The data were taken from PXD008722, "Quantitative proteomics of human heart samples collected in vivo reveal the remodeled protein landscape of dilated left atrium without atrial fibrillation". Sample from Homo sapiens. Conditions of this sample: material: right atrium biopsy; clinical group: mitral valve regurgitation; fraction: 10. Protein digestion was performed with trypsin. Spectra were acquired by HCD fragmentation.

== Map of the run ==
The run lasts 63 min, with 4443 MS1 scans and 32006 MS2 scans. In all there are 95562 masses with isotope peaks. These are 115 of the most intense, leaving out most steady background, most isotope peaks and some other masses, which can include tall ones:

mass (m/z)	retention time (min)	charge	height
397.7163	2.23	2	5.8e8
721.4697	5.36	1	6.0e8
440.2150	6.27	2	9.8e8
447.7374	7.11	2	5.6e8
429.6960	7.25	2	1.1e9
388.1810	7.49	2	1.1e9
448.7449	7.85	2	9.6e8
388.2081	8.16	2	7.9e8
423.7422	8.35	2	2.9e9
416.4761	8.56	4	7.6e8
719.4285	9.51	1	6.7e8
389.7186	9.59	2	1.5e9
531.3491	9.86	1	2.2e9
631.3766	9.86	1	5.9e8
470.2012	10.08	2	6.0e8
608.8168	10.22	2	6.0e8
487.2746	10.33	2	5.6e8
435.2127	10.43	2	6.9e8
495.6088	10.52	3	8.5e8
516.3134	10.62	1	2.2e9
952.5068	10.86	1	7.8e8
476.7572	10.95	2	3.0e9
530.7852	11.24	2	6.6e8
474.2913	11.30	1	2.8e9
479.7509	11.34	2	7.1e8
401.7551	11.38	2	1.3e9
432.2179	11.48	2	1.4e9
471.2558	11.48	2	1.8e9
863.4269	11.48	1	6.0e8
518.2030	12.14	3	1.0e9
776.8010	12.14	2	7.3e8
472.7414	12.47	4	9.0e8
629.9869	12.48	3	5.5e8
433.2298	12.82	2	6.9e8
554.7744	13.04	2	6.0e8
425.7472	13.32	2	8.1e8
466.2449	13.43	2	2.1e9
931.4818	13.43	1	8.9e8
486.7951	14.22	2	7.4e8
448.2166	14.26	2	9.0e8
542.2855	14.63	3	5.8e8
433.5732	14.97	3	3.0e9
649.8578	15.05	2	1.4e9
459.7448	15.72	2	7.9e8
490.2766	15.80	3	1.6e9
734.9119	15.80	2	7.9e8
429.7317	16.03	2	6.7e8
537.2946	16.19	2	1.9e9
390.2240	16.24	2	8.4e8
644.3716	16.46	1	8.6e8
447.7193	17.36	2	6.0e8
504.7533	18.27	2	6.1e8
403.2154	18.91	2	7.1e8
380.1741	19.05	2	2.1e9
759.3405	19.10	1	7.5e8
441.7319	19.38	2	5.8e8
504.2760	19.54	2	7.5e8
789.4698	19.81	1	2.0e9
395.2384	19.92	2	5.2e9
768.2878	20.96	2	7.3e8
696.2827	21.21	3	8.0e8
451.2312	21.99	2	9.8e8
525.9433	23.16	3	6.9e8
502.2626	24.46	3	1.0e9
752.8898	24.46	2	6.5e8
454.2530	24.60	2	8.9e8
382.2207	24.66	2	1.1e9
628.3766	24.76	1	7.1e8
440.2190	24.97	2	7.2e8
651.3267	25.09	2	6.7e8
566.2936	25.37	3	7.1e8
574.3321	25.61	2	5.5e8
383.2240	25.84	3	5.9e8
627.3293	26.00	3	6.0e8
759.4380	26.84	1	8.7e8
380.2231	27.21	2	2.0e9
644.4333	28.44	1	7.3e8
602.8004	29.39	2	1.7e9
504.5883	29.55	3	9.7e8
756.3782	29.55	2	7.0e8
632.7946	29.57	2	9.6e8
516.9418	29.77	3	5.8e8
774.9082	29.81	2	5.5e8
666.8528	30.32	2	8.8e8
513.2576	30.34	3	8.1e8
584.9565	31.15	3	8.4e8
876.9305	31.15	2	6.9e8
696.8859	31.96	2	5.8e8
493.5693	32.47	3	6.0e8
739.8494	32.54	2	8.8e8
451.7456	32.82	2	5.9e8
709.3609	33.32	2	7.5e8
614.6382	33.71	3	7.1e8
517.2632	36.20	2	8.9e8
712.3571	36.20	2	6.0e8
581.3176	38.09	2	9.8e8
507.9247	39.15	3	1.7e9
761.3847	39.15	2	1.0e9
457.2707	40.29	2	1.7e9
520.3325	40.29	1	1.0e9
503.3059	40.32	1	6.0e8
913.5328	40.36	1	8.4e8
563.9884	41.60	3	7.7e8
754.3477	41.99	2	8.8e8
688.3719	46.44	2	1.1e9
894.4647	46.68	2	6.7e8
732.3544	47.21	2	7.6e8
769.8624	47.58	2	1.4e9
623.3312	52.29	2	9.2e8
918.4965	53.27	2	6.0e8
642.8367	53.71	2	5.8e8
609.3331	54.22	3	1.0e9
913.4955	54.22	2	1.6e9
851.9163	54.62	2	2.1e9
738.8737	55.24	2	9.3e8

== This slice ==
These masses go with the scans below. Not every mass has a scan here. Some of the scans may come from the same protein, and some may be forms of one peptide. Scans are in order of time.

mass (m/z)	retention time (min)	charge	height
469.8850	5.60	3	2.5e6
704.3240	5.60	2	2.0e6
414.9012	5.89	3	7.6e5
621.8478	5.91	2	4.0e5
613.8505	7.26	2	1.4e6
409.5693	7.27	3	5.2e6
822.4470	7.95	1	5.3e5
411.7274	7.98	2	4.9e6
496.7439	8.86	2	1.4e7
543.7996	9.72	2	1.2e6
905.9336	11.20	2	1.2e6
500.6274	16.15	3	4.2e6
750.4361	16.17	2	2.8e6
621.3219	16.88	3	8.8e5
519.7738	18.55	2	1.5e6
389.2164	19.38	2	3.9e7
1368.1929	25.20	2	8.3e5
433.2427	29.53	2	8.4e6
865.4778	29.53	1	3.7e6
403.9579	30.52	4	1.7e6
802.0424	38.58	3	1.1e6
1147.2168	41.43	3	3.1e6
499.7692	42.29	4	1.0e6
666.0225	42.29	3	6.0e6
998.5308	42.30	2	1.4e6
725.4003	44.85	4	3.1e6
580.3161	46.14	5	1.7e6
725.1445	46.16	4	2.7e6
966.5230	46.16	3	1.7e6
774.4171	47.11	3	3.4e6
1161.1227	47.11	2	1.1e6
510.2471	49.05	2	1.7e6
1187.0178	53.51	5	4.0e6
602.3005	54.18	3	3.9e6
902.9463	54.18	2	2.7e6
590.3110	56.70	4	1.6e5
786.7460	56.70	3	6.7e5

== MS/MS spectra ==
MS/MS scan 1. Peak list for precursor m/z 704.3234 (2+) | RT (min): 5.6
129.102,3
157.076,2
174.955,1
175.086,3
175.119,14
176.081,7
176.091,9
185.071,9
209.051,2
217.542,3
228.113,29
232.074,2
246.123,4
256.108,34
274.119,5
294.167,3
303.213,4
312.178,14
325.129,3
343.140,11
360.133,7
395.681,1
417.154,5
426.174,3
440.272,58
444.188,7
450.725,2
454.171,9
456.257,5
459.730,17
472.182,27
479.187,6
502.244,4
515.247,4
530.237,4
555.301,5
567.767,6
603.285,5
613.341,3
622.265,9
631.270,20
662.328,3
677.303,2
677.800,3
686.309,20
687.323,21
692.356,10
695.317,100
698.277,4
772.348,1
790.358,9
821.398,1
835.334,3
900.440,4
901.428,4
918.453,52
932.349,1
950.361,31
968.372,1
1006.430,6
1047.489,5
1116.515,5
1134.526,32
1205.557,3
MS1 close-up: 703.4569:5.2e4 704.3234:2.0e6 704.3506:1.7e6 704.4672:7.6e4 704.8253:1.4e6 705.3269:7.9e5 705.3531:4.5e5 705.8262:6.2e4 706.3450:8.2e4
Annotation:
695.317 prec-18(2+)
440.272 y3
918.453 y7
256.108 b2-18
1134.526 y9
950.361 b8-18
472.182 b4-18
631.270 b10(2+)
459.730 y7(2+)
343.140 b3-18
692.356 y5
622.265 b10-18(2+)
479.187 internal-PEHD
567.767 y9(2+)
274.119 b2
555.301 y4
603.285 y10(2+)
1116.515 y9-18
1047.489 y8
303.213 y2
698.277 b6-18
246.123 a2
901.428 y7-17
900.440 y7-18
515.247 y8-18(2+)
1205.557 y10
835.334 b7-18
175.086 a1
129.102 y1-18
294.167 internal-HR
450.725 y7-18(2+)
968.372 b8
772.348 internal-PEHDHR
821.398 y6
Possible sequences:
1. W[Oxidation]ASEPEHDHRK: 90%
Protein: Cytochrome c1, heme protein, mitochondrial (CYC1, P08574)

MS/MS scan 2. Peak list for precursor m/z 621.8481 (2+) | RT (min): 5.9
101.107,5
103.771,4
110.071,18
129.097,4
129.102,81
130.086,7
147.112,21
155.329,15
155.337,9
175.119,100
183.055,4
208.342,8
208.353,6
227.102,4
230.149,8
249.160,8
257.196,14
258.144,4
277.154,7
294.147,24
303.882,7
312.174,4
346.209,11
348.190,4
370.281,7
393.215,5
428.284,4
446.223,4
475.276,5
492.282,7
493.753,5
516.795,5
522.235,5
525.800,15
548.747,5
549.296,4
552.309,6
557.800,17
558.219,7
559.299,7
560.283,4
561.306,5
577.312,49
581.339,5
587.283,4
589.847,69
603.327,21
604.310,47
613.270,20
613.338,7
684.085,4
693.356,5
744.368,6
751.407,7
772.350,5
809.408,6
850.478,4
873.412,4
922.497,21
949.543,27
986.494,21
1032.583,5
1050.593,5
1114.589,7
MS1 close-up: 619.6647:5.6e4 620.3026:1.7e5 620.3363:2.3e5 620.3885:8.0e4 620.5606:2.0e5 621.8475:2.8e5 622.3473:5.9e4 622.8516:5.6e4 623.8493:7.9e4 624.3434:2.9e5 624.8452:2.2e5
Annotation:
129.102 y1-18
589.847 prec-64(2+)
949.543 b8
294.147 y2
147.112 y1
922.497 y8-64
986.494 y8
110.071 immonium H
557.800 y9(2+)
525.800 y9-64(2+)
257.196 b2
230.149 y2-64
613.338 prec-17(2+)
492.282 y4
1114.589 y9
370.281 b3
751.407 b6
130.086 y1-17
809.408 y7-64
744.368 y6
493.753 y8(2+)
1032.583 b9-64
475.276 b8(2+)
1050.593 y9-64
101.107 a1
393.215 y3
873.412 y7
850.478 b7
428.284 y4-64
Possible sequences:
1. KKIEHDVVM[Oxidation]K: 99%
Protein: Leydig cell tumor 10 kDa protein homolog (C19orf53, Q9UNZ5)

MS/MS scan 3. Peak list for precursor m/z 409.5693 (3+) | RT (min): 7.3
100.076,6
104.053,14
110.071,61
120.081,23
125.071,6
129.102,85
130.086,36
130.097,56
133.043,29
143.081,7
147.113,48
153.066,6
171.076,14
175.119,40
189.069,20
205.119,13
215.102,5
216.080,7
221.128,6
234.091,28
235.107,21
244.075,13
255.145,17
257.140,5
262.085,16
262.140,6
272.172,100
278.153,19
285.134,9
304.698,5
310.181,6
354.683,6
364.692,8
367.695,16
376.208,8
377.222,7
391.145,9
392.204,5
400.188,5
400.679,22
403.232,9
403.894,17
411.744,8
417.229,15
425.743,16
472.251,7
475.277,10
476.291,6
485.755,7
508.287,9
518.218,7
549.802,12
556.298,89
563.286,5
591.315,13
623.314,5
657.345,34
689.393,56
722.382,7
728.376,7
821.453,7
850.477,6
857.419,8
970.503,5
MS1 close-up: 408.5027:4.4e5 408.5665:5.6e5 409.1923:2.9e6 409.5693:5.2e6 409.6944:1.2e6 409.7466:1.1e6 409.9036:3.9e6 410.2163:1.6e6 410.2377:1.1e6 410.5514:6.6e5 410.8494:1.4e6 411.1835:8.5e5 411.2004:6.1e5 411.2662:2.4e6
Relative to scan 2, this peptide measures about 16.00 Da lighter. Shared peaks include that scan's b7, b8(2+) and y1. Moved by the same mass: scan 2's y2 to 278.153, y3 to 377.222, y4 to 476.291, y6 to 728.376, y7 to 857.419.
Annotation:
129.102 b2(2+)
110.071 immonium H
147.113 y1
130.086 y1-17
278.153 y2
403.894 prec-17(3+)
367.695 b6-17(2+)
425.743 b7(2+)
417.229 b7-17(2+)
104.053 immonium M
591.315 y5
549.802 y9(2+)
475.277 b8(2+)
508.287 internal-KIEH
376.208 b6(2+)
857.419 y7
364.692 y6(2+)
377.222 y3
485.755 y8(2+)
728.376 y6
476.291 y4
310.181 b5-17(2+)
850.477 b7
970.503 y8
Possible sequences:
1. KKIEHDVVMK: 99%
Protein: Leydig cell tumor 10 kDa protein homolog (C19orf53, Q9UNZ5)

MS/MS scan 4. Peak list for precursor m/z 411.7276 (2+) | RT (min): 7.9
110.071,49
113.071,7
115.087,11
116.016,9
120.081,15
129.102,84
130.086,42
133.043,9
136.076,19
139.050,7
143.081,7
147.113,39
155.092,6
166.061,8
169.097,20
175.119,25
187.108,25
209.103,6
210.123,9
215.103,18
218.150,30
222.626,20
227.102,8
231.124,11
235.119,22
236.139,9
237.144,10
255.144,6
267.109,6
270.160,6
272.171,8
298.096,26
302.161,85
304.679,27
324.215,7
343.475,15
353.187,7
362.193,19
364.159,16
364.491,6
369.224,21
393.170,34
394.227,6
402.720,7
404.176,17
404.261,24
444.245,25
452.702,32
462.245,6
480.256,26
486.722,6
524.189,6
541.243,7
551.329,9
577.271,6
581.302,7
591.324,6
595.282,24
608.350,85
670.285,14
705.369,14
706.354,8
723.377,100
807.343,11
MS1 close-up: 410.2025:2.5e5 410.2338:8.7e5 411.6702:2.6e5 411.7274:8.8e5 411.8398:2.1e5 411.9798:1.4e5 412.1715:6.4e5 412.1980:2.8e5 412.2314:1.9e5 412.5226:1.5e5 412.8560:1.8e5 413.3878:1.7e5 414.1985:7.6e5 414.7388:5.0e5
Annotation:
723.377 y6
608.350 y5
129.102 y1-18
130.086 y1-17
147.113 y1
304.679 y5(2+)
187.108 a2
404.261 y3
362.193 y6(2+)
215.103 b2
120.081 immonium F
705.369 y6-18
551.329 y4
706.354 y6-17
402.720 prec-18(2+)
353.187 y6-18(2+)
591.324 y5-17
462.245 internal-GFTR
Possible sequences:
1. VDGFTRK: 99%
Protein: Serine/threonine-protein phosphatase 2A 56 kDa regulatory subunit alpha isoform (PPP2R5A, Q15172)

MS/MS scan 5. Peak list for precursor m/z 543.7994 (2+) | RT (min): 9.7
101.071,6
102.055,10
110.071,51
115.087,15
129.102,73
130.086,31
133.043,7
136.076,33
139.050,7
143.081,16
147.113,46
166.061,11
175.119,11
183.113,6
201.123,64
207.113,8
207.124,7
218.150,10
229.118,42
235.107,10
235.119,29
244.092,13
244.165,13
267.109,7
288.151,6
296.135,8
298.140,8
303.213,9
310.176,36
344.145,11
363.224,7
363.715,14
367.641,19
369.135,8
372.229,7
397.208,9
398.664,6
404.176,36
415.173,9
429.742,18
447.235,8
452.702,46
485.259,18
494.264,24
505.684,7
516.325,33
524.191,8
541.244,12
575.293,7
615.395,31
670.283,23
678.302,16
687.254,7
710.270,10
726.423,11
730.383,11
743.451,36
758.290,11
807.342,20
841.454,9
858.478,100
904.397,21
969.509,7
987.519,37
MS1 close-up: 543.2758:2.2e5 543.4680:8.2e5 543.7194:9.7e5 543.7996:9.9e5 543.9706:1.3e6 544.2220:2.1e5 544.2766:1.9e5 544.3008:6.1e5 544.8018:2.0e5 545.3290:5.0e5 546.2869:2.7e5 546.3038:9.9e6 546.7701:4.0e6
Annotation:
858.478 y7
129.102 y1-18
201.123 a2
147.113 y1
229.118 b2
987.519 y8
743.451 y6
516.325 y4
615.395 y5
130.086 y1-17
494.264 y8(2+)
485.259 y8-18(2+)
429.742 y7(2+)
363.715 y6-17(2+)
244.092 internal-DQ
344.145 b3
726.423 y6-17
102.055 immonium E
841.454 y7-17
303.213 y2
969.509 y8-18
372.229 y6(2+)
101.071 immonium Q
Possible sequences:
1. VEDQVNVRK: 99%
Protein: Spectrin beta chain, erythrocytic (SPTB, P11277)

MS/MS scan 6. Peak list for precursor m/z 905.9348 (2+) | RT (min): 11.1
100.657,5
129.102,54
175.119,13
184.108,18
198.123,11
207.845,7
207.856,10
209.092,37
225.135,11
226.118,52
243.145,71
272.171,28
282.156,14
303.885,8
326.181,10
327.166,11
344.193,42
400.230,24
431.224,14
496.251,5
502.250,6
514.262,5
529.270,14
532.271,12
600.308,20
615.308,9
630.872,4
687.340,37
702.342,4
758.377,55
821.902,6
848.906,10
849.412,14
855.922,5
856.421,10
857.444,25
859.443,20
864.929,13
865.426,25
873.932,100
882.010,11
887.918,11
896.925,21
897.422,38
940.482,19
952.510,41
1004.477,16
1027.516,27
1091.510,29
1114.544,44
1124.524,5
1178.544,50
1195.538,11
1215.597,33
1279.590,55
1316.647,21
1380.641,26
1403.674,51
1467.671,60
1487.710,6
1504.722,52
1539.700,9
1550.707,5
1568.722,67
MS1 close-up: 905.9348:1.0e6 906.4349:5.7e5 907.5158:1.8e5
Annotation:
873.932 prec-64(2+)
243.145 b2
1568.722 y15
1467.671 y14
758.377 y7
1279.590 y12
1504.722 y15-64
226.118 b2-17
1403.674 y14-64
1178.544 y11
1114.544 y11-64
344.193 b3
897.422 prec-17(2+)
687.340 y6
1215.597 y12-64
1091.510 y10
272.171 y2
1027.516 y10-64
1380.641 y13
857.444 y8
400.230 y3
1316.647 y13-64
896.925 prec-18(2+)
600.308 y5
940.482 y9-64
1004.477 y9
431.224 b4
529.270 y4
849.412 y16(2+) 13C
175.119 y1
532.271 b5
225.135 b2-18
327.166 b3-17
848.906 y16(2+)
326.181 b3-18
1539.700 b15
615.308 b6-18
1550.707 y15-18
514.262 b5-18
1124.524 b11
702.342 b7-18
Possible sequences:
1. NKTSTTSSM[Oxidation]VASAEQPR: 99%
Protein: Protein phosphatase inhibitor 2 (PPP1R2, P41236) (or a close relative)

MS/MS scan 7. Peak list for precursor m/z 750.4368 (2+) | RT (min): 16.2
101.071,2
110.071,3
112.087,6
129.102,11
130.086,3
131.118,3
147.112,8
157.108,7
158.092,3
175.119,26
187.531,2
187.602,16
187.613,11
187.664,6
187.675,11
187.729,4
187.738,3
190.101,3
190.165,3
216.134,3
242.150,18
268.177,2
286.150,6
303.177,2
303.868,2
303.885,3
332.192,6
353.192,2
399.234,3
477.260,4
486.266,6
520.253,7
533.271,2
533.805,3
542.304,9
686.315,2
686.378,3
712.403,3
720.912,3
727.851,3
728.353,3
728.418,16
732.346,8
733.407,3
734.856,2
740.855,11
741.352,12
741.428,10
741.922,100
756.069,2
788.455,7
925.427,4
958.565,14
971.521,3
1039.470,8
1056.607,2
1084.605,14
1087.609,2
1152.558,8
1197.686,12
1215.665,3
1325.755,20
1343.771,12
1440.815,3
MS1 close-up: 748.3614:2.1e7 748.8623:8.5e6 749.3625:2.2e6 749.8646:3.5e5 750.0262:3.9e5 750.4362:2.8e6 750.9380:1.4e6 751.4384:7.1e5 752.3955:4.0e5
Annotation:
741.922 prec-17(2+)
175.119 y1
1325.755 b12
242.150 internal-IQ
958.565 y9
1084.605 b10
1343.771 y12
1197.686 b11
741.428 prec-18(2+)
542.304 b4
788.455 y7
157.108 y1-18
286.150 y2-17
486.266 b9(2+)
112.087 immonium R-17
477.260 b9-18(2+)
1215.665 y11
533.805 b10-18(2+)
712.403 b6
971.521 b9
158.092 y1-17
399.234 y3-17
1056.607 a10
268.177 b2-17
303.177 y2
1087.609 y10
101.071 immonium Q
Possible sequences:
1. RKQEAVSATIIQR: 99%
Protein: Sodium channel protein type 7 subunit alpha (SCN7A, Q01118)

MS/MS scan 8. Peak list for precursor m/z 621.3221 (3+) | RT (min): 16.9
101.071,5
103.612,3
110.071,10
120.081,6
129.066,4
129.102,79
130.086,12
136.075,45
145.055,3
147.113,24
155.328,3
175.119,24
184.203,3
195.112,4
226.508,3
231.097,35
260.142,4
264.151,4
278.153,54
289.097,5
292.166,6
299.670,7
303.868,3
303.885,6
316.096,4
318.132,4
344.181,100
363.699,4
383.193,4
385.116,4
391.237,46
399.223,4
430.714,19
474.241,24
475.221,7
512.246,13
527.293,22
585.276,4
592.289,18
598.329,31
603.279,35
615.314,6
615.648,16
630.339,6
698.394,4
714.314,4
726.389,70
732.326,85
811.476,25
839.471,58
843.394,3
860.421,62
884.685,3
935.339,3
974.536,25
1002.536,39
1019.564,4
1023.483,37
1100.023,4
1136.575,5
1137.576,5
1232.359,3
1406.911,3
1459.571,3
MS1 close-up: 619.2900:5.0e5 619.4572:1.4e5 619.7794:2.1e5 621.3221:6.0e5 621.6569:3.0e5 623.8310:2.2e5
Annotation:
732.326 y6
726.389 b6
860.421 y7
839.471 b7
136.075 immonium Y
1002.536 b8
1023.483 y8
603.279 y5
598.329 b5
811.476 a7
974.536 a8
175.119 y1
474.241 y4
527.293 b4
430.714 y7(2+)
615.648 prec-17(3+)
512.246 y8(2+)
299.670 b5(2+)
292.166 internal-YK
630.339 b10(2+)
615.314 prec-18(3+)
101.071 immonium Q
1137.576 y9 13C
1136.575 y9
363.699 b6(2+)
698.394 a6
714.314 y6-18
585.276 y5-18
264.151 b4(2+)
843.394 y7-17
Possible sequences:
1. RLQEAQLYKEEGNQR: 99%
Protein: Tetratricopeptide repeat protein 9C (TTC9C, Q8N5M4)

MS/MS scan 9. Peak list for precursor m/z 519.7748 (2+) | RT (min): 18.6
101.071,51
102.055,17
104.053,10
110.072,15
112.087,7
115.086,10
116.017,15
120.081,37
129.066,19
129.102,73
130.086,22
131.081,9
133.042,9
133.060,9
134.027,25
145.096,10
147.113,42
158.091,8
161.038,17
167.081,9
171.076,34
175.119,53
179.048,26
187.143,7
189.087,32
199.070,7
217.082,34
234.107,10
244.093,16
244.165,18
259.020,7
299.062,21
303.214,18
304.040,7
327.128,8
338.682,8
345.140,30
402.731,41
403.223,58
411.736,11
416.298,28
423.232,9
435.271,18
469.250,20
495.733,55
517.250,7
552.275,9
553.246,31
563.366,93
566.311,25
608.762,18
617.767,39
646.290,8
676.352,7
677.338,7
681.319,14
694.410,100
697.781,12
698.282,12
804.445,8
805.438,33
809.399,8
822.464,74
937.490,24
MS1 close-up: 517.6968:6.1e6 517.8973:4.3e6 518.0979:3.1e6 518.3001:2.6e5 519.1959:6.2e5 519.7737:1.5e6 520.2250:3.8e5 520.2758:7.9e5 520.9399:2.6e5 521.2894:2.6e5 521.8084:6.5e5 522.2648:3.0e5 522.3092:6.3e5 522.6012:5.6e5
Annotation:
694.410 y5
563.366 y4
822.464 y6
129.102 y1-18
403.223 y6-17(2+)
101.071 immonium Q
147.113 y1
120.081 immonium F
217.082 b2
805.438 y6-17
189.087 a2
345.140 b3
416.298 y3
937.490 y7
130.086 y1-17
469.250 y7(2+)
303.214 y2
244.093 internal-DQ
411.736 y6(2+)
104.053 immonium M
327.128 b3-18
199.070 b2-18
112.087 immonium R-17
Possible sequences:
1. TDQMFLRK: 99%
Protein: Protein phosphatase 1F (PPM1F, P49593)

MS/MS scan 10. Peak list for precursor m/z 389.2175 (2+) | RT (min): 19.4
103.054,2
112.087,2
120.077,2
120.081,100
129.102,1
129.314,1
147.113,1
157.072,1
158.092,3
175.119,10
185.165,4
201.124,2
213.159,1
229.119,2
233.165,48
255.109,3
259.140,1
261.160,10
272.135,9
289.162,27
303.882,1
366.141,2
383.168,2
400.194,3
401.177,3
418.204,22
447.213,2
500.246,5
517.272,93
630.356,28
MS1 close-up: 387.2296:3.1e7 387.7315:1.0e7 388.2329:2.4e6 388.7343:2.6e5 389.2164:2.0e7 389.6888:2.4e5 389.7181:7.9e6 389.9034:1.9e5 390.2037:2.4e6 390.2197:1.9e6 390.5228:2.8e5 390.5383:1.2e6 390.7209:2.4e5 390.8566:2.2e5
Annotation: no ion series assigned
Possible sequences: none found

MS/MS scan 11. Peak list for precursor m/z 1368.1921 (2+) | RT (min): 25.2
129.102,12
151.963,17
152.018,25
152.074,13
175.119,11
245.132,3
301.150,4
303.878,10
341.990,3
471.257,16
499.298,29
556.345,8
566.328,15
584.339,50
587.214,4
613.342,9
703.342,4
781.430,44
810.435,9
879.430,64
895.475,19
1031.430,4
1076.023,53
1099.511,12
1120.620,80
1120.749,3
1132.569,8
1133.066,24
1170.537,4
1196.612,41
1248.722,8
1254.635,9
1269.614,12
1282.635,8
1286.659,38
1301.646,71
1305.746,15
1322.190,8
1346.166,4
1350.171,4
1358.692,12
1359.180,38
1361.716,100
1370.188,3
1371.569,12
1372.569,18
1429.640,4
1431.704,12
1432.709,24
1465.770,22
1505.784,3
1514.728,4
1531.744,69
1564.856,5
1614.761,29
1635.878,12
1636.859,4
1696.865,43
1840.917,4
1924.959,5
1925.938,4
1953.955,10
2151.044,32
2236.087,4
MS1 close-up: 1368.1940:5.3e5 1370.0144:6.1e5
Annotation:
1120.620 y10
1076.023 y19(2+)
584.339 b6
781.430 y7
1196.612 y21(2+)
1359.180 prec-17(2+)
2151.044 y19
1614.761 b15
499.298 y4
1133.066 y20(2+) 13C
1465.770 y13
895.475 y8
471.257 b5
566.328 b6-18
1305.746 y12
1635.878 y15
1099.511 b10
1269.614 b12
1358.692 prec-18(2+)
175.119 y1
1953.955 b18
810.435 b8
613.342 y5
1132.569 y20(2+)
1282.635 y23(2+)
1248.722 y11
556.345 a6
1564.856 y14
1924.959 y17
1170.537 b11
1429.640 b13
2236.087 b21
301.150 internal-GDK
587.214 internal-PEC[Carbamidomethyl]EA
Possible sequences:
1. AVGDKLPEC[Carbamidomethyl]EAVC[Carbamidomethyl]GKPKNPANPVQR via the M+1 peak: 99%
Protein: Haptoglobin (HP, P00738) (or a close relative)

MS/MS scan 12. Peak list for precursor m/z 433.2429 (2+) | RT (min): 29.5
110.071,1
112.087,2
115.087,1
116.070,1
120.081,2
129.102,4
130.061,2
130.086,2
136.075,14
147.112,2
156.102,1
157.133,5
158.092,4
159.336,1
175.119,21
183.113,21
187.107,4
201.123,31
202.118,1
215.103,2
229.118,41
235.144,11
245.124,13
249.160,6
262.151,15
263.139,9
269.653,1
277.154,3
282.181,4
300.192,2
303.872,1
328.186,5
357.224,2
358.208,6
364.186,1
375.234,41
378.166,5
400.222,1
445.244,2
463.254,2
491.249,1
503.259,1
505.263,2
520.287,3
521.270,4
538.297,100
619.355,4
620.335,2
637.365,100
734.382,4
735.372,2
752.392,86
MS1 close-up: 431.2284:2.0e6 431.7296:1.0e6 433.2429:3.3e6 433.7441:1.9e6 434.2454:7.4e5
Annotation:
637.365 y5
538.297 y4
752.392 y6
375.234 y3
229.118 b2
201.123 a2
175.119 y1
262.151 y2
136.075 immonium Y
245.124 y2-17
235.144 internal-VY-28
263.139 internal-VY
358.208 y3-17
249.160 internal-YI-28
328.186 b3
378.166 internal-DVY
521.270 y4-17
158.092 y1-17
187.107 internal-DV-28
734.382 y6-18
619.355 y5-18
277.154 internal-YI
520.287 y4-18
735.372 y6-17
357.224 y3-18
215.103 internal-DV
112.087 immonium R-17
620.335 y5-17
300.192 a3
463.254 a4
491.249 b4
269.653 y4(2+)
364.186 internal-YIS
Possible sequences:
1. LDVYISR: 99%
Protein: Isoform 2 of Palladin (PALLD, Q8WX93-2) (or a close relative)

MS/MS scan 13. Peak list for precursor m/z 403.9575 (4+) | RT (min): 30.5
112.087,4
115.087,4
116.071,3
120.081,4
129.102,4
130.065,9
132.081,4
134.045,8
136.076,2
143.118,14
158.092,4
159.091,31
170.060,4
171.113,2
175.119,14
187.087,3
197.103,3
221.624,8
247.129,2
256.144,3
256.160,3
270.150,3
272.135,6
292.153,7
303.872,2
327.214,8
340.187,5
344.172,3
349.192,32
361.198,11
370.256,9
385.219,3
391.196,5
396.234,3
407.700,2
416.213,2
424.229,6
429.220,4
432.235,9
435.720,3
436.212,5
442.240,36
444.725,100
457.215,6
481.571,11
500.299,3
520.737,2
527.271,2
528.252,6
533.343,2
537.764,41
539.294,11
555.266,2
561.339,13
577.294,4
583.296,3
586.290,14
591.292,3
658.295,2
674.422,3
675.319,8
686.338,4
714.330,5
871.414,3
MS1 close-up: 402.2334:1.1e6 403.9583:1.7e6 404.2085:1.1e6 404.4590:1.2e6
Annotation:
444.725 y7(2+)
537.764 y8(2+)
442.240 b4
159.091 immonium W
175.119 y1
586.290 y9(2+)
143.118 a2
481.571 y11(3+)
361.198 y2
539.294 b5
432.235 y3
675.319 y5
221.624 b4(2+)
327.214 b3
424.229 b4-18
457.215 internal-GRNE
272.135 y4-18(2+)
391.196 y9(3+)
436.212 y7-17(2+)
112.087 immonium R-17
158.092 y1-17
270.150 b5(2+)
385.219 internal-LRD
344.172 y2-17
591.292 b10(2+)
871.414 y7-17
435.720 y7-18(2+)
407.700 y6-17(2+)
171.113 b2
555.266 internal-RDPW
416.213 y6(2+)
658.295 y5-17
Possible sequences:
1. GLRDPWGRNEAWR: 99%
Protein: NADH dehydrogenase [ubiquinone] 1 beta subcomplex subunit 3 (NDUFB3, O43676)

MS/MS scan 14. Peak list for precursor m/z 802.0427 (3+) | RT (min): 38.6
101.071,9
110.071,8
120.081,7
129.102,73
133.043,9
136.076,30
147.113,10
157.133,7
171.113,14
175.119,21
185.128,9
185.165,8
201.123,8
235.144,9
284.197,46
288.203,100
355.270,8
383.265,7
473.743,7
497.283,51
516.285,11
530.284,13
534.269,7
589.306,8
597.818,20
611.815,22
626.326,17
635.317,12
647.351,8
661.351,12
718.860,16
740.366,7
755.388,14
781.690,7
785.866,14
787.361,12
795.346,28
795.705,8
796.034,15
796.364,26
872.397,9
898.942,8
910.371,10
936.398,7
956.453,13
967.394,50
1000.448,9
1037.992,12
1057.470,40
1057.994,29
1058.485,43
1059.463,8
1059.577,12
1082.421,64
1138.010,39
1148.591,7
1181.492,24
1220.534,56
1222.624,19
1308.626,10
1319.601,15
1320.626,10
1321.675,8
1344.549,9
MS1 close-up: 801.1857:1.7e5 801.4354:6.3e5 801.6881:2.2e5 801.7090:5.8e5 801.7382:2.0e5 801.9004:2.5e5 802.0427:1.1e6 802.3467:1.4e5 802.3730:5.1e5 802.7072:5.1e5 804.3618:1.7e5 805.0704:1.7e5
Annotation:
288.203 y2
1082.421 y9
967.394 y8
1138.010 y19(2+)
136.076 immonium Y
1057.994 y18(2+)
795.346 y6
796.364 b14-17(2+)
1181.492 y10
611.815 b10(2+)
175.119 y1
1222.624 b10
718.860 b12(2+)
796.034 prec-17(3+)
530.284 b9(2+)
635.317 y5
661.351 b11(2+)
910.371 y7
133.043 immonium C(cam)
1344.549 y11
201.123 internal-SL
1321.675 b11
795.705 prec-18(3+)
534.269 y4
473.743 b8(2+)
Possible sequences:
1. KC[Carbamidomethyl]SVIRDSLYVDGDC[Carbamidomethyl]TMDIR via the M+1 peak: 99%
Protein: Isoform IIb of Profilin-2 (PFN2, P35080-2) (or a close relative)

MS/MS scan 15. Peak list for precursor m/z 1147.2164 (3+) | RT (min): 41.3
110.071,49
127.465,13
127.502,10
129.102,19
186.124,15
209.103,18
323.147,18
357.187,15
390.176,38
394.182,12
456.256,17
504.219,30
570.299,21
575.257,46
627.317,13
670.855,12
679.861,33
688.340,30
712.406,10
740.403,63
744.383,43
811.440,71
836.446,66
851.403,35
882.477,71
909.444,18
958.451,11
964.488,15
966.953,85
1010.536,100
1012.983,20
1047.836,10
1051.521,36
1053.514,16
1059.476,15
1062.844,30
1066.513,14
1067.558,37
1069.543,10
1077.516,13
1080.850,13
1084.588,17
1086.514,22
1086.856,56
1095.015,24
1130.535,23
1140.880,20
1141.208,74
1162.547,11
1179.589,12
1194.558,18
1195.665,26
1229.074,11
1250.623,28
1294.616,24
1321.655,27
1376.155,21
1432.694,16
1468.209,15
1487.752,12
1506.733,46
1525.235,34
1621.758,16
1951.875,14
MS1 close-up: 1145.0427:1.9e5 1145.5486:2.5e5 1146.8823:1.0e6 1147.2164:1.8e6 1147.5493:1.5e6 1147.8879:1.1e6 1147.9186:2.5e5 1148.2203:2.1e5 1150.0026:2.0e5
Annotation:
1010.536 b10
966.953 b19(2+)
1141.208 prec-17(3+)
811.440 b8
882.477 b9
740.403 b7
110.071 immonium H
575.257 y5
1506.733 y15
744.383 b14(2+)
390.176 y3
1067.558 b11
1051.521 y9
851.403 y7
1525.235 b31(2+)
679.861 b13(2+)
688.340 y6
504.219 y4
1250.623 y11
1321.655 y12
1294.616 b27(2+)
1095.015 b23(2+)
1130.535 b24(2+)
1376.155 b28(2+)
570.299 b5
1140.880 prec-18(3+)
323.147 internal-ANH
209.103 internal-HA
1194.558 b25(2+)
909.444 b18(2+)
456.256 b4
1621.758 y16
1432.694 b29(2+)
1468.209 b30(2+)
186.124 internal-GK
964.488 y8
357.187 b3
1951.875 y20
627.317 b6
394.182 internal-ANHA
670.855 b13-18(2+)
1487.752 b14
1229.074 b26-18(2+)
1162.547 y10-17
712.406 a7
Possible sequences:
1. RAEVNGLAAQGKYEGSGEDGGAAAQSLYIANHAY via the M+1 peak: 99%
Protein: Fructose-bisphosphate aldolase C (ALDOC, P09972)

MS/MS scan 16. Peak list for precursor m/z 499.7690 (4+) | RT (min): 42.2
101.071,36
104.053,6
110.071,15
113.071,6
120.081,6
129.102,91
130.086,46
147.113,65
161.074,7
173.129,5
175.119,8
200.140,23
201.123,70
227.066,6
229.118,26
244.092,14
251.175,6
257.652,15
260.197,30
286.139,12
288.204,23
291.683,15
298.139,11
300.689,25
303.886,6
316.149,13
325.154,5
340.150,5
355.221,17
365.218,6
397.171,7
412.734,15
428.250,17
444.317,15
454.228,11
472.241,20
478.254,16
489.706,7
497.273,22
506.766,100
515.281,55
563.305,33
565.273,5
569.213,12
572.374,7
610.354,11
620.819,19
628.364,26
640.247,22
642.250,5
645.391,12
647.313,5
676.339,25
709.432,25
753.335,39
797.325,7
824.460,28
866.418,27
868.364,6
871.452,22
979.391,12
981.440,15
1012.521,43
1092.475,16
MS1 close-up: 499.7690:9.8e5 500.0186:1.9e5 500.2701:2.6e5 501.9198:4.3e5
Annotation:
506.766 y9(2+)
129.102 y1-18
201.123 internal-SL
147.113 y1
515.281 b5
130.086 y1-17
1012.521 y9
101.071 immonium Q
563.305 y10(2+)
260.197 y2
824.460 y7
628.364 b6
229.118 internal-LD
676.339 y12-17(2+)
709.432 y6
200.140 b2
871.452 b8
497.273 b5-18
620.819 y11(2+)
355.221 y6(2+)
428.250 b4
478.254 y8(2+)
444.317 y4
412.734 y7(2+)
110.071 immonium H
244.092 internal-QD
316.149 internal-LDS
286.139 internal-DIG
298.139 internal-LDS-18
610.354 b6-18
572.374 y5
104.053 immonium M
173.129 internal-SL-28
Possible sequences:
1. AKLDSLQDIGMDHQALLK: 99%
Protein: Nucleobindin-2 (NUCB2, P80303)

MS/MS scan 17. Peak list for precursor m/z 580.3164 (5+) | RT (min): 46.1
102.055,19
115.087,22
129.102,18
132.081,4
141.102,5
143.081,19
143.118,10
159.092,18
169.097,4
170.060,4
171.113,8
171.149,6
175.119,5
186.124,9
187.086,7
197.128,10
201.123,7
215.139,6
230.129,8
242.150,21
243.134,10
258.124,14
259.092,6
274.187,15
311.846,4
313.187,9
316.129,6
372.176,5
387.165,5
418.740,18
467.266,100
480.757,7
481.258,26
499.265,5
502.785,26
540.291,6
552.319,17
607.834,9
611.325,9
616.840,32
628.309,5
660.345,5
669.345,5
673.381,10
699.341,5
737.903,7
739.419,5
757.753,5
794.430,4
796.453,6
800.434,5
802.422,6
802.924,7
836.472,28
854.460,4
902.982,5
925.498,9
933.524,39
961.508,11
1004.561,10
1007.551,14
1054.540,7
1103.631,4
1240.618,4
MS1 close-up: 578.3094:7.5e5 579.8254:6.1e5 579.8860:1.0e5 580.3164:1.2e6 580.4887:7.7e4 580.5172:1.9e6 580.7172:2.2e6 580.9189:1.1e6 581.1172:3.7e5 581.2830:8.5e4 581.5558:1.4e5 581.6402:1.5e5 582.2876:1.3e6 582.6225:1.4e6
Annotation:
467.266 y8(2+)
933.524 y8
616.840 y11(2+)
836.472 y7
481.258 b5-18
502.785 y9(2+)
115.087 a2
242.150 b3
143.081 b2
102.055 immonium E
159.092 immonium W
418.740 y7(2+)
552.319 y10(2+)
274.187 y2
1007.551 y18(2+)
258.124 internal-AW
243.134 internal-IE
1004.561 y9
143.118 internal-AV-28
673.381 y12(2+)
313.187 b4
607.834 y11-18(2+)
186.124 internal-GK
611.325 y5
230.129 internal-AW-28
171.113 internal-AV
737.903 y13(2+)
802.924 y14(2+) 13C
201.123 internal-LS
259.092 internal-EE
802.422 y14(2+)
540.291 y4
215.139 internal-IE-28
316.129 internal-WE
387.165 internal-AWE
175.119 y1
628.309 b6
141.102 internal-AP-28
669.345 internal-PLSIEE
800.434 y22(3+)
499.265 b5
660.345 internal-PPKAHE
739.419 y6
699.341 b7
372.176 internal-IEE
1103.631 y10
311.846 y8(3+)
169.097 internal-AP
Possible sequences:
1. AAVAWEAGKPLSIEEIEVAPPKAHEVR: 99%
Protein: Alcohol dehydrogenase class-3 (ADH5, P11766)

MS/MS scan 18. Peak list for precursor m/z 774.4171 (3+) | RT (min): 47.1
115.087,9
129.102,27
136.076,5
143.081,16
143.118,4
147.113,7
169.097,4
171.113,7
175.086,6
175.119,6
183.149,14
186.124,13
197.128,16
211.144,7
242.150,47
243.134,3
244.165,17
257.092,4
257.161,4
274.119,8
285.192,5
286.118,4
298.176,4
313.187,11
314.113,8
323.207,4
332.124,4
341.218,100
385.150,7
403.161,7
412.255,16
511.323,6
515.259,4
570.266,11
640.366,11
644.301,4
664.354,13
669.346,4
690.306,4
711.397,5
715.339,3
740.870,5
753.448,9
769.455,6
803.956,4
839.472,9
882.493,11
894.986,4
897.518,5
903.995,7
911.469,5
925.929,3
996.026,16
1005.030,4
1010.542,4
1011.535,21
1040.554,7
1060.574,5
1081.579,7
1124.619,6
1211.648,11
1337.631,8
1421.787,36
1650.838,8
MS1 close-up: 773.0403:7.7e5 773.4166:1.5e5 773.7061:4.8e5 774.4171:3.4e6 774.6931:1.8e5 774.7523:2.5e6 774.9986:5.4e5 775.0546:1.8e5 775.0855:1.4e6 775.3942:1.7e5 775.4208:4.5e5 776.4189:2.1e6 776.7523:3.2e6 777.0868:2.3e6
Against scan 17, this peptide measures about 576.32 Da lighter. The peaks in common include scan 17's b2, b3 and b4.
Annotation:
341.218 y3
242.150 b3
1421.787 y13
129.102 y1-18
1011.535 y9
244.165 y2
412.255 y4
143.081 b2
996.026 y18-18(2+)
183.149 internal-PL-28
186.124 internal-GK
640.366 y6
1211.648 y11
882.493 y8
313.187 b4
839.472 y16(2+)
115.087 a2
753.448 y7
274.119 internal-AW[Oxidation]
314.113 internal-W[Oxidation]E-18
385.150 internal-AW[Oxidation]E-18
211.144 internal-PL
403.161 internal-AW[Oxidation]E
147.113 y1
903.995 y17(2+)
1081.579 y20-17(2+)
171.113 y3(2+)
1040.554 y19(2+)
1124.619 y10
511.323 y5
711.397 y13(2+)
285.192 a4
332.124 internal-W[Oxidation]E
169.097 internal-AP
323.207 y3-18
257.161 internal-AGK
894.986 y17-18(2+)
669.346 internal-PLSIEE
298.176 internal-PLS
644.301 b6
1005.030 y18(2+)
803.956 y15(2+)
515.259 b5
243.134 internal-IE
715.339 b7
Possible sequences:
1. AAVAW[Oxidation]EAGKPLSIEEIEVAPPK: 90%
Protein: Alcohol dehydrogenase class-3 (ADH5, P11766)

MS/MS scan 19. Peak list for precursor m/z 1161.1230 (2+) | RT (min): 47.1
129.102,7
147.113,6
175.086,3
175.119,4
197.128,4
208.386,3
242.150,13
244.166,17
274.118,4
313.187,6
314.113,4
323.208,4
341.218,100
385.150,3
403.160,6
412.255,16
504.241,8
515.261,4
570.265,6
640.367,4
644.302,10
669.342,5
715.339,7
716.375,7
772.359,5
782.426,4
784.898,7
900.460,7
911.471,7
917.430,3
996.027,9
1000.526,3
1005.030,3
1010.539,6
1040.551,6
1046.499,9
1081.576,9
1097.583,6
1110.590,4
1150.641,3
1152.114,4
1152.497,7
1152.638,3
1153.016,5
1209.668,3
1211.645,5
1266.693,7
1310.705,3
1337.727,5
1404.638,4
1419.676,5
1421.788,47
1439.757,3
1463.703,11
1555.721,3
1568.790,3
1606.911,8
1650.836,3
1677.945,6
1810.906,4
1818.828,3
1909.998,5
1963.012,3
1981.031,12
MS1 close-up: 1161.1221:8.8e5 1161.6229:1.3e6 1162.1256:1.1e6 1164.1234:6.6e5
The same neutral mass as scan 18, in a different charge state and at about the same time. Shared peaks include that scan's y2, y3, y4, y6, y11, y13, y18(2+) and y19(2+).
Annotation:
341.218 y3
1421.788 y13
244.166 y2
412.255 y4
242.150 b3
1981.031 b19
644.302 b6
1081.576 y20-17(2+)
996.027 y18-18(2+)
1606.911 y15
129.102 y1-18
715.339 b7
900.460 b9
784.898 b15(2+)
1677.945 y16
313.187 b4
147.113 y1
1040.551 y19(2+)
403.160 internal-AW[Oxidation]E
772.359 b8
1211.645 y11
669.342 internal-PLSIEE
1909.998 b18
323.208 y3-18
1810.906 b17
274.118 internal-AW[Oxidation]
640.367 y6
515.261 b5
1110.590 b11
1152.114 prec-18(2+)
1310.705 b13
385.150 internal-AW[Oxidation]E-18
1568.790 b15
1963.012 b19-18
1005.030 y18(2+)
1439.757 b14
Possible sequences:
1. AAVAW[Oxidation]EAGKPLSIEEIEVAPPK: 90%
Protein: Alcohol dehydrogenase class-3 (ADH5, P11766)

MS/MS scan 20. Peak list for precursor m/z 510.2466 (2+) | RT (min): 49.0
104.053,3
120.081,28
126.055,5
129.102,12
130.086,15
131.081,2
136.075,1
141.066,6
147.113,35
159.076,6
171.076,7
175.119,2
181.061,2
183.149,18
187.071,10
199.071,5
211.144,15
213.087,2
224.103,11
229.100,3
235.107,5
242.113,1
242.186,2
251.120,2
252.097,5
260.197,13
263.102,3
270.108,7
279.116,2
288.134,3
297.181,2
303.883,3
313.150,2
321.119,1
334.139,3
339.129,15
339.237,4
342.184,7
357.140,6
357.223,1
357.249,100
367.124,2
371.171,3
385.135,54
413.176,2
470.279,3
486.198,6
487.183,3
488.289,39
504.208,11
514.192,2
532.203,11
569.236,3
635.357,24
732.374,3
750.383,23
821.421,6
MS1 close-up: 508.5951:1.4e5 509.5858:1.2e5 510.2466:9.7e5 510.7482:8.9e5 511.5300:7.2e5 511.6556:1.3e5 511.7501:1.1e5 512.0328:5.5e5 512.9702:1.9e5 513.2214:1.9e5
Annotation:
357.249 y3
385.135 b4
488.289 y4
147.113 y1
120.081 immonium F
635.357 y5
750.383 y6
183.149 internal-PL-28
211.144 internal-PL
130.086 y1-17
260.197 y2
129.102 y1-18
532.203 b5
504.208 a5
187.071 internal-AD
270.108 b3
342.184 internal-MPL
171.076 a2
357.140 a4
159.076 internal-SA
141.066 internal-SA-18
821.421 y7
235.107 internal-DF-28
199.071 b2
252.097 b3-18
339.237 y3-18
334.139 internal-ADF
263.102 internal-DF
470.279 y4-18
104.053 immonium M
229.100 internal-MP
732.374 y6-18
131.081 internal-SA-28
367.124 b4-18
181.061 b2-18
514.192 b5-18
279.116 internal-FM
242.186 y2-18
251.120 internal-FM-28
242.113 a3
Possible sequences:
1. [Gln->pyro-Glu]-QSADFMPLK: 99%
Protein: Atypical kinase COQ8A, mitochondrial (COQ8A, Q8NI60)

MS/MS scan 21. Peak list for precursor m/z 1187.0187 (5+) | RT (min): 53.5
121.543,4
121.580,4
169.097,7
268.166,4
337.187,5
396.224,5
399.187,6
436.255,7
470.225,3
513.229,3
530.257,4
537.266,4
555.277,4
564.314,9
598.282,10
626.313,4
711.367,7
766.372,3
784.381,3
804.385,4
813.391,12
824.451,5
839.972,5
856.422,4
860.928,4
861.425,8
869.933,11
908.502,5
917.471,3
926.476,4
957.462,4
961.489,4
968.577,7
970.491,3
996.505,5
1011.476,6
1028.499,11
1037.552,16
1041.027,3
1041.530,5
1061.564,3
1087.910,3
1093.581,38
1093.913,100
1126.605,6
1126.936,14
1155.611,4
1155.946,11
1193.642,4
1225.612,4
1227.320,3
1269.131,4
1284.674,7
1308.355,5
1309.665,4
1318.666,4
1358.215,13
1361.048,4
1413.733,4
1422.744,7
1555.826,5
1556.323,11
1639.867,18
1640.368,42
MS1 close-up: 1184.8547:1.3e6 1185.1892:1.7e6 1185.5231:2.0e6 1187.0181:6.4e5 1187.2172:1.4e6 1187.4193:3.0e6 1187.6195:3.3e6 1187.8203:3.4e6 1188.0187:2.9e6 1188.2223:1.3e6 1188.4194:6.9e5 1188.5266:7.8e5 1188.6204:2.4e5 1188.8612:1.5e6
Annotation: no ion series assigned
Possible sequences: unidentified

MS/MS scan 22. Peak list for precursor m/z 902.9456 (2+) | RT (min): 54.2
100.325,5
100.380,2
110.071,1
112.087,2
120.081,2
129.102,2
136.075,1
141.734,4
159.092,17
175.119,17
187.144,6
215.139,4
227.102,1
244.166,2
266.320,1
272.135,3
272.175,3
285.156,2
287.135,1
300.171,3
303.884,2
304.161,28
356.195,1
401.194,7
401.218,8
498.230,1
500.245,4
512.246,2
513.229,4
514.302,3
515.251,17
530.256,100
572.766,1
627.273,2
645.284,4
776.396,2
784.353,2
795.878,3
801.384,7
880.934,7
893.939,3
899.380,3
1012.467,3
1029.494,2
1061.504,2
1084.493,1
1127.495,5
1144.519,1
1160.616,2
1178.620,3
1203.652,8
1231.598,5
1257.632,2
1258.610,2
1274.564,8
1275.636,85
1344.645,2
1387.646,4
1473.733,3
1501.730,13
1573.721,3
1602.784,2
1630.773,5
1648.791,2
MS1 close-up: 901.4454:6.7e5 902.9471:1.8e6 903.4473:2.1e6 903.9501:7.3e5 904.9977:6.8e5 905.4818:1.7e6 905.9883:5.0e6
Annotation:
530.256 y4
1275.636 b10
304.161 y2
515.251 y8(2+)
159.092 immonium W
175.119 y1
1501.730 b12
1274.564 y10-17
401.218 b3
801.384 y6
187.144 a2
1630.773 b13
1127.495 y9-17
500.245 internal-DIDR
1387.646 y11-17
215.139 b2
645.284 y5
513.229 y4-17
272.175 internal-LW-28
300.171 internal-LW
514.302 b4
1473.733 a12
272.135 internal-DR
795.878 y12(2+)
1012.467 y8-17
899.380 y7-17
1573.721 y12-17
893.939 prec-18(2+)
1602.784 a13
1160.616 b9
1257.632 b10-18
627.273 y5-18
512.246 y4-18
1029.494 y8
120.081 immonium F
784.353 y6-17
1258.610 b10-17
776.396 b6
112.087 immonium R-17
227.102 internal-PE
287.135 y2-17
498.230 internal-RDPE
1144.519 y9
572.766 y9(2+)
Possible sequences:
1. TLWLFDIDRDPEER: 99%
Protein: Arylsulfatase B (ARSB, P15848)

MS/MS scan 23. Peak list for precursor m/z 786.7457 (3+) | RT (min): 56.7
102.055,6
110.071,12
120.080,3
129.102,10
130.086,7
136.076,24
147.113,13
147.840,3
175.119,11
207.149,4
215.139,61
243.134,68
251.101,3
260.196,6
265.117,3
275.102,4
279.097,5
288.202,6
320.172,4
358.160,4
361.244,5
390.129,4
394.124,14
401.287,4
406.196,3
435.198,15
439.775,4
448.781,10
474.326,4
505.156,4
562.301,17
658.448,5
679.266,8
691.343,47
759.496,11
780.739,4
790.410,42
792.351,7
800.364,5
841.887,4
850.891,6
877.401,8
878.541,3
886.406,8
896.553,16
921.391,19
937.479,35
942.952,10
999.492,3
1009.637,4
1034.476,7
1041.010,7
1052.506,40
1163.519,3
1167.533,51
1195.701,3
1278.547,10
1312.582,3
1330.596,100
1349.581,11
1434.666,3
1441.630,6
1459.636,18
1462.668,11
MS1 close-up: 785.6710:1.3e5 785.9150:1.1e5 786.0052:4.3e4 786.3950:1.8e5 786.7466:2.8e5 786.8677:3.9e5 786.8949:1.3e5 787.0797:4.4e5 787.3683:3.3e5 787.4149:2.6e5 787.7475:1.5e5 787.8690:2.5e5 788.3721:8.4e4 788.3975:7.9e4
Annotation:
136.076 immonium Y
921.391 b7
896.553 y8
435.198 b3
147.113 y1
110.071 immonium H
1349.581 b11
759.496 y7
1462.668 b12
1278.547 b10
448.781 y8(2+)
942.952 b16(2+)
129.102 y1-18
886.406 b15(2+)
679.266 b5
877.401 b15-18(2+)
1041.010 b18-18(2+)
1034.476 b8
792.351 b6
130.086 y1-17
102.055 immonium E
260.196 y2
850.891 b14(2+)
658.448 y6
800.364 b13(2+)
361.244 y3
474.326 y4
780.739 prec-18(3+)
320.172 b2
358.160 internal-EDL
841.887 b14-18(2+)
1009.637 y9
439.775 y8-18(2+)
1163.519 b9
999.492 b17(2+)
1434.666 a12
1195.701 y11
878.541 y8-18
Possible sequences:
1. RYN[Deamidated]EDLELEDAIHTAILTLK: 98%
Protein: Proteasome subunit alpha type-2 (PSMA2, P25787)

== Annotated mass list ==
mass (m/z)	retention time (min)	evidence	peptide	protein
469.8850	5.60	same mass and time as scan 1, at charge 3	W[Oxidation]ASEPEHDHRK	CYC1
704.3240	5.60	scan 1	W[Oxidation]ASEPEHDHRK	CYC1
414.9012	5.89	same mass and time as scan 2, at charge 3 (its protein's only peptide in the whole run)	KKIEHDVVM[Oxidation]K	C19orf53 (rests on one peptide)
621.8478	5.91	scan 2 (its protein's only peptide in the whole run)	KKIEHDVVM[Oxidation]K	C19orf53 (rests on one peptide)
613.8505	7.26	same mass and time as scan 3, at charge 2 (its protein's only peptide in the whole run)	KKIEHDVVMK	C19orf53 (rests on one peptide)
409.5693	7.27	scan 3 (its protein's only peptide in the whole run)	KKIEHDVVMK	C19orf53 (rests on one peptide)
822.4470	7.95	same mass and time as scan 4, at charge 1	VDGFTRK	PPP2R5A
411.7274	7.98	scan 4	VDGFTRK	PPP2R5A
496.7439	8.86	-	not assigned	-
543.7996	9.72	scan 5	VEDQVNVRK	SPTB
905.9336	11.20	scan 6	NKTSTTSSM[Oxidation]VASAEQPR	PPP1R2 (or a close relative)
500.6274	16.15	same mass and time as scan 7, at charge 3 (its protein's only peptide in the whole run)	RKQEAVSATIIQR	SCN7A (rests on one peptide)
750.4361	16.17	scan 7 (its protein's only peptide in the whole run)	RKQEAVSATIIQR	SCN7A (rests on one peptide)
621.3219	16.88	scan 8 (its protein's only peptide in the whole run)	RLQEAQLYKEEGNQR	TTC9C (rests on one peptide)
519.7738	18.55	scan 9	TDQMFLRK	PPM1F
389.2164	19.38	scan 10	not assigned	-
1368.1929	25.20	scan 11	AVGDKLPEC[Carbamidomethyl]EAVC[Carbamidomethyl]GKPKNPANPVQR via the M+1 peak	HP (or a close relative)
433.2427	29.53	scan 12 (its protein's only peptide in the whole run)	LDVYISR	PALLD (or a close relative) (rests on one peptide)
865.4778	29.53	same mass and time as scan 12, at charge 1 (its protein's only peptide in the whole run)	LDVYISR	PALLD (or a close relative) (rests on one peptide)
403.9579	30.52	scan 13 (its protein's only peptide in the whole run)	GLRDPWGRNEAWR	NDUFB3 (rests on one peptide)
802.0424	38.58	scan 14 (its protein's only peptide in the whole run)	KC[Carbamidomethyl]SVIRDSLYVDGDC[Carbamidomethyl]TMDIR via the M+1 peak	PFN2 (or a close relative) (rests on one peptide)
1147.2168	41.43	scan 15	RAEVNGLAAQGKYEGSGEDGGAAAQSLYIANHAY via the M+1 peak	ALDOC
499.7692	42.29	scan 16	AKLDSLQDIGMDHQALLK	NUCB2
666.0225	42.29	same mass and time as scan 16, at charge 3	AKLDSLQDIGMDHQALLK	NUCB2
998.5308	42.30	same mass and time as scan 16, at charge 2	AKLDSLQDIGMDHQALLK	NUCB2
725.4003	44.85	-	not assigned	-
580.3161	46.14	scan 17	AAVAWEAGKPLSIEEIEVAPPKAHEVR	ADH5
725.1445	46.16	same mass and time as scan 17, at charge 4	AAVAWEAGKPLSIEEIEVAPPKAHEVR	ADH5
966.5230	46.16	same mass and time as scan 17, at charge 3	AAVAWEAGKPLSIEEIEVAPPKAHEVR	ADH5
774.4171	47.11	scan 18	AAVAW[Oxidation]EAGKPLSIEEIEVAPPK	ADH5
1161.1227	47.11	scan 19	AAVAW[Oxidation]EAGKPLSIEEIEVAPPK	ADH5
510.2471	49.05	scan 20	[Gln->pyro-Glu]-QSADFMPLK	COQ8A
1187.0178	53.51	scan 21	not assigned	-
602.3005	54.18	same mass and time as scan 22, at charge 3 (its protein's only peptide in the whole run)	TLWLFDIDRDPEER	ARSB (rests on one peptide)
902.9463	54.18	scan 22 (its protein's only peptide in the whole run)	TLWLFDIDRDPEER	ARSB (rests on one peptide)
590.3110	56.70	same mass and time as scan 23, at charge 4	RYN[Deamidated]EDLELEDAIHTAILTLK	PSMA2
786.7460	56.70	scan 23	RYN[Deamidated]EDLELEDAIHTAILTLK	PSMA2

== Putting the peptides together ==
- Scans 17, 18 and 19: 2 peptides of Alcohol dehydrogenase class-3 (ADH5, P11766). These scans cover residues 10-36 of its 374 residues.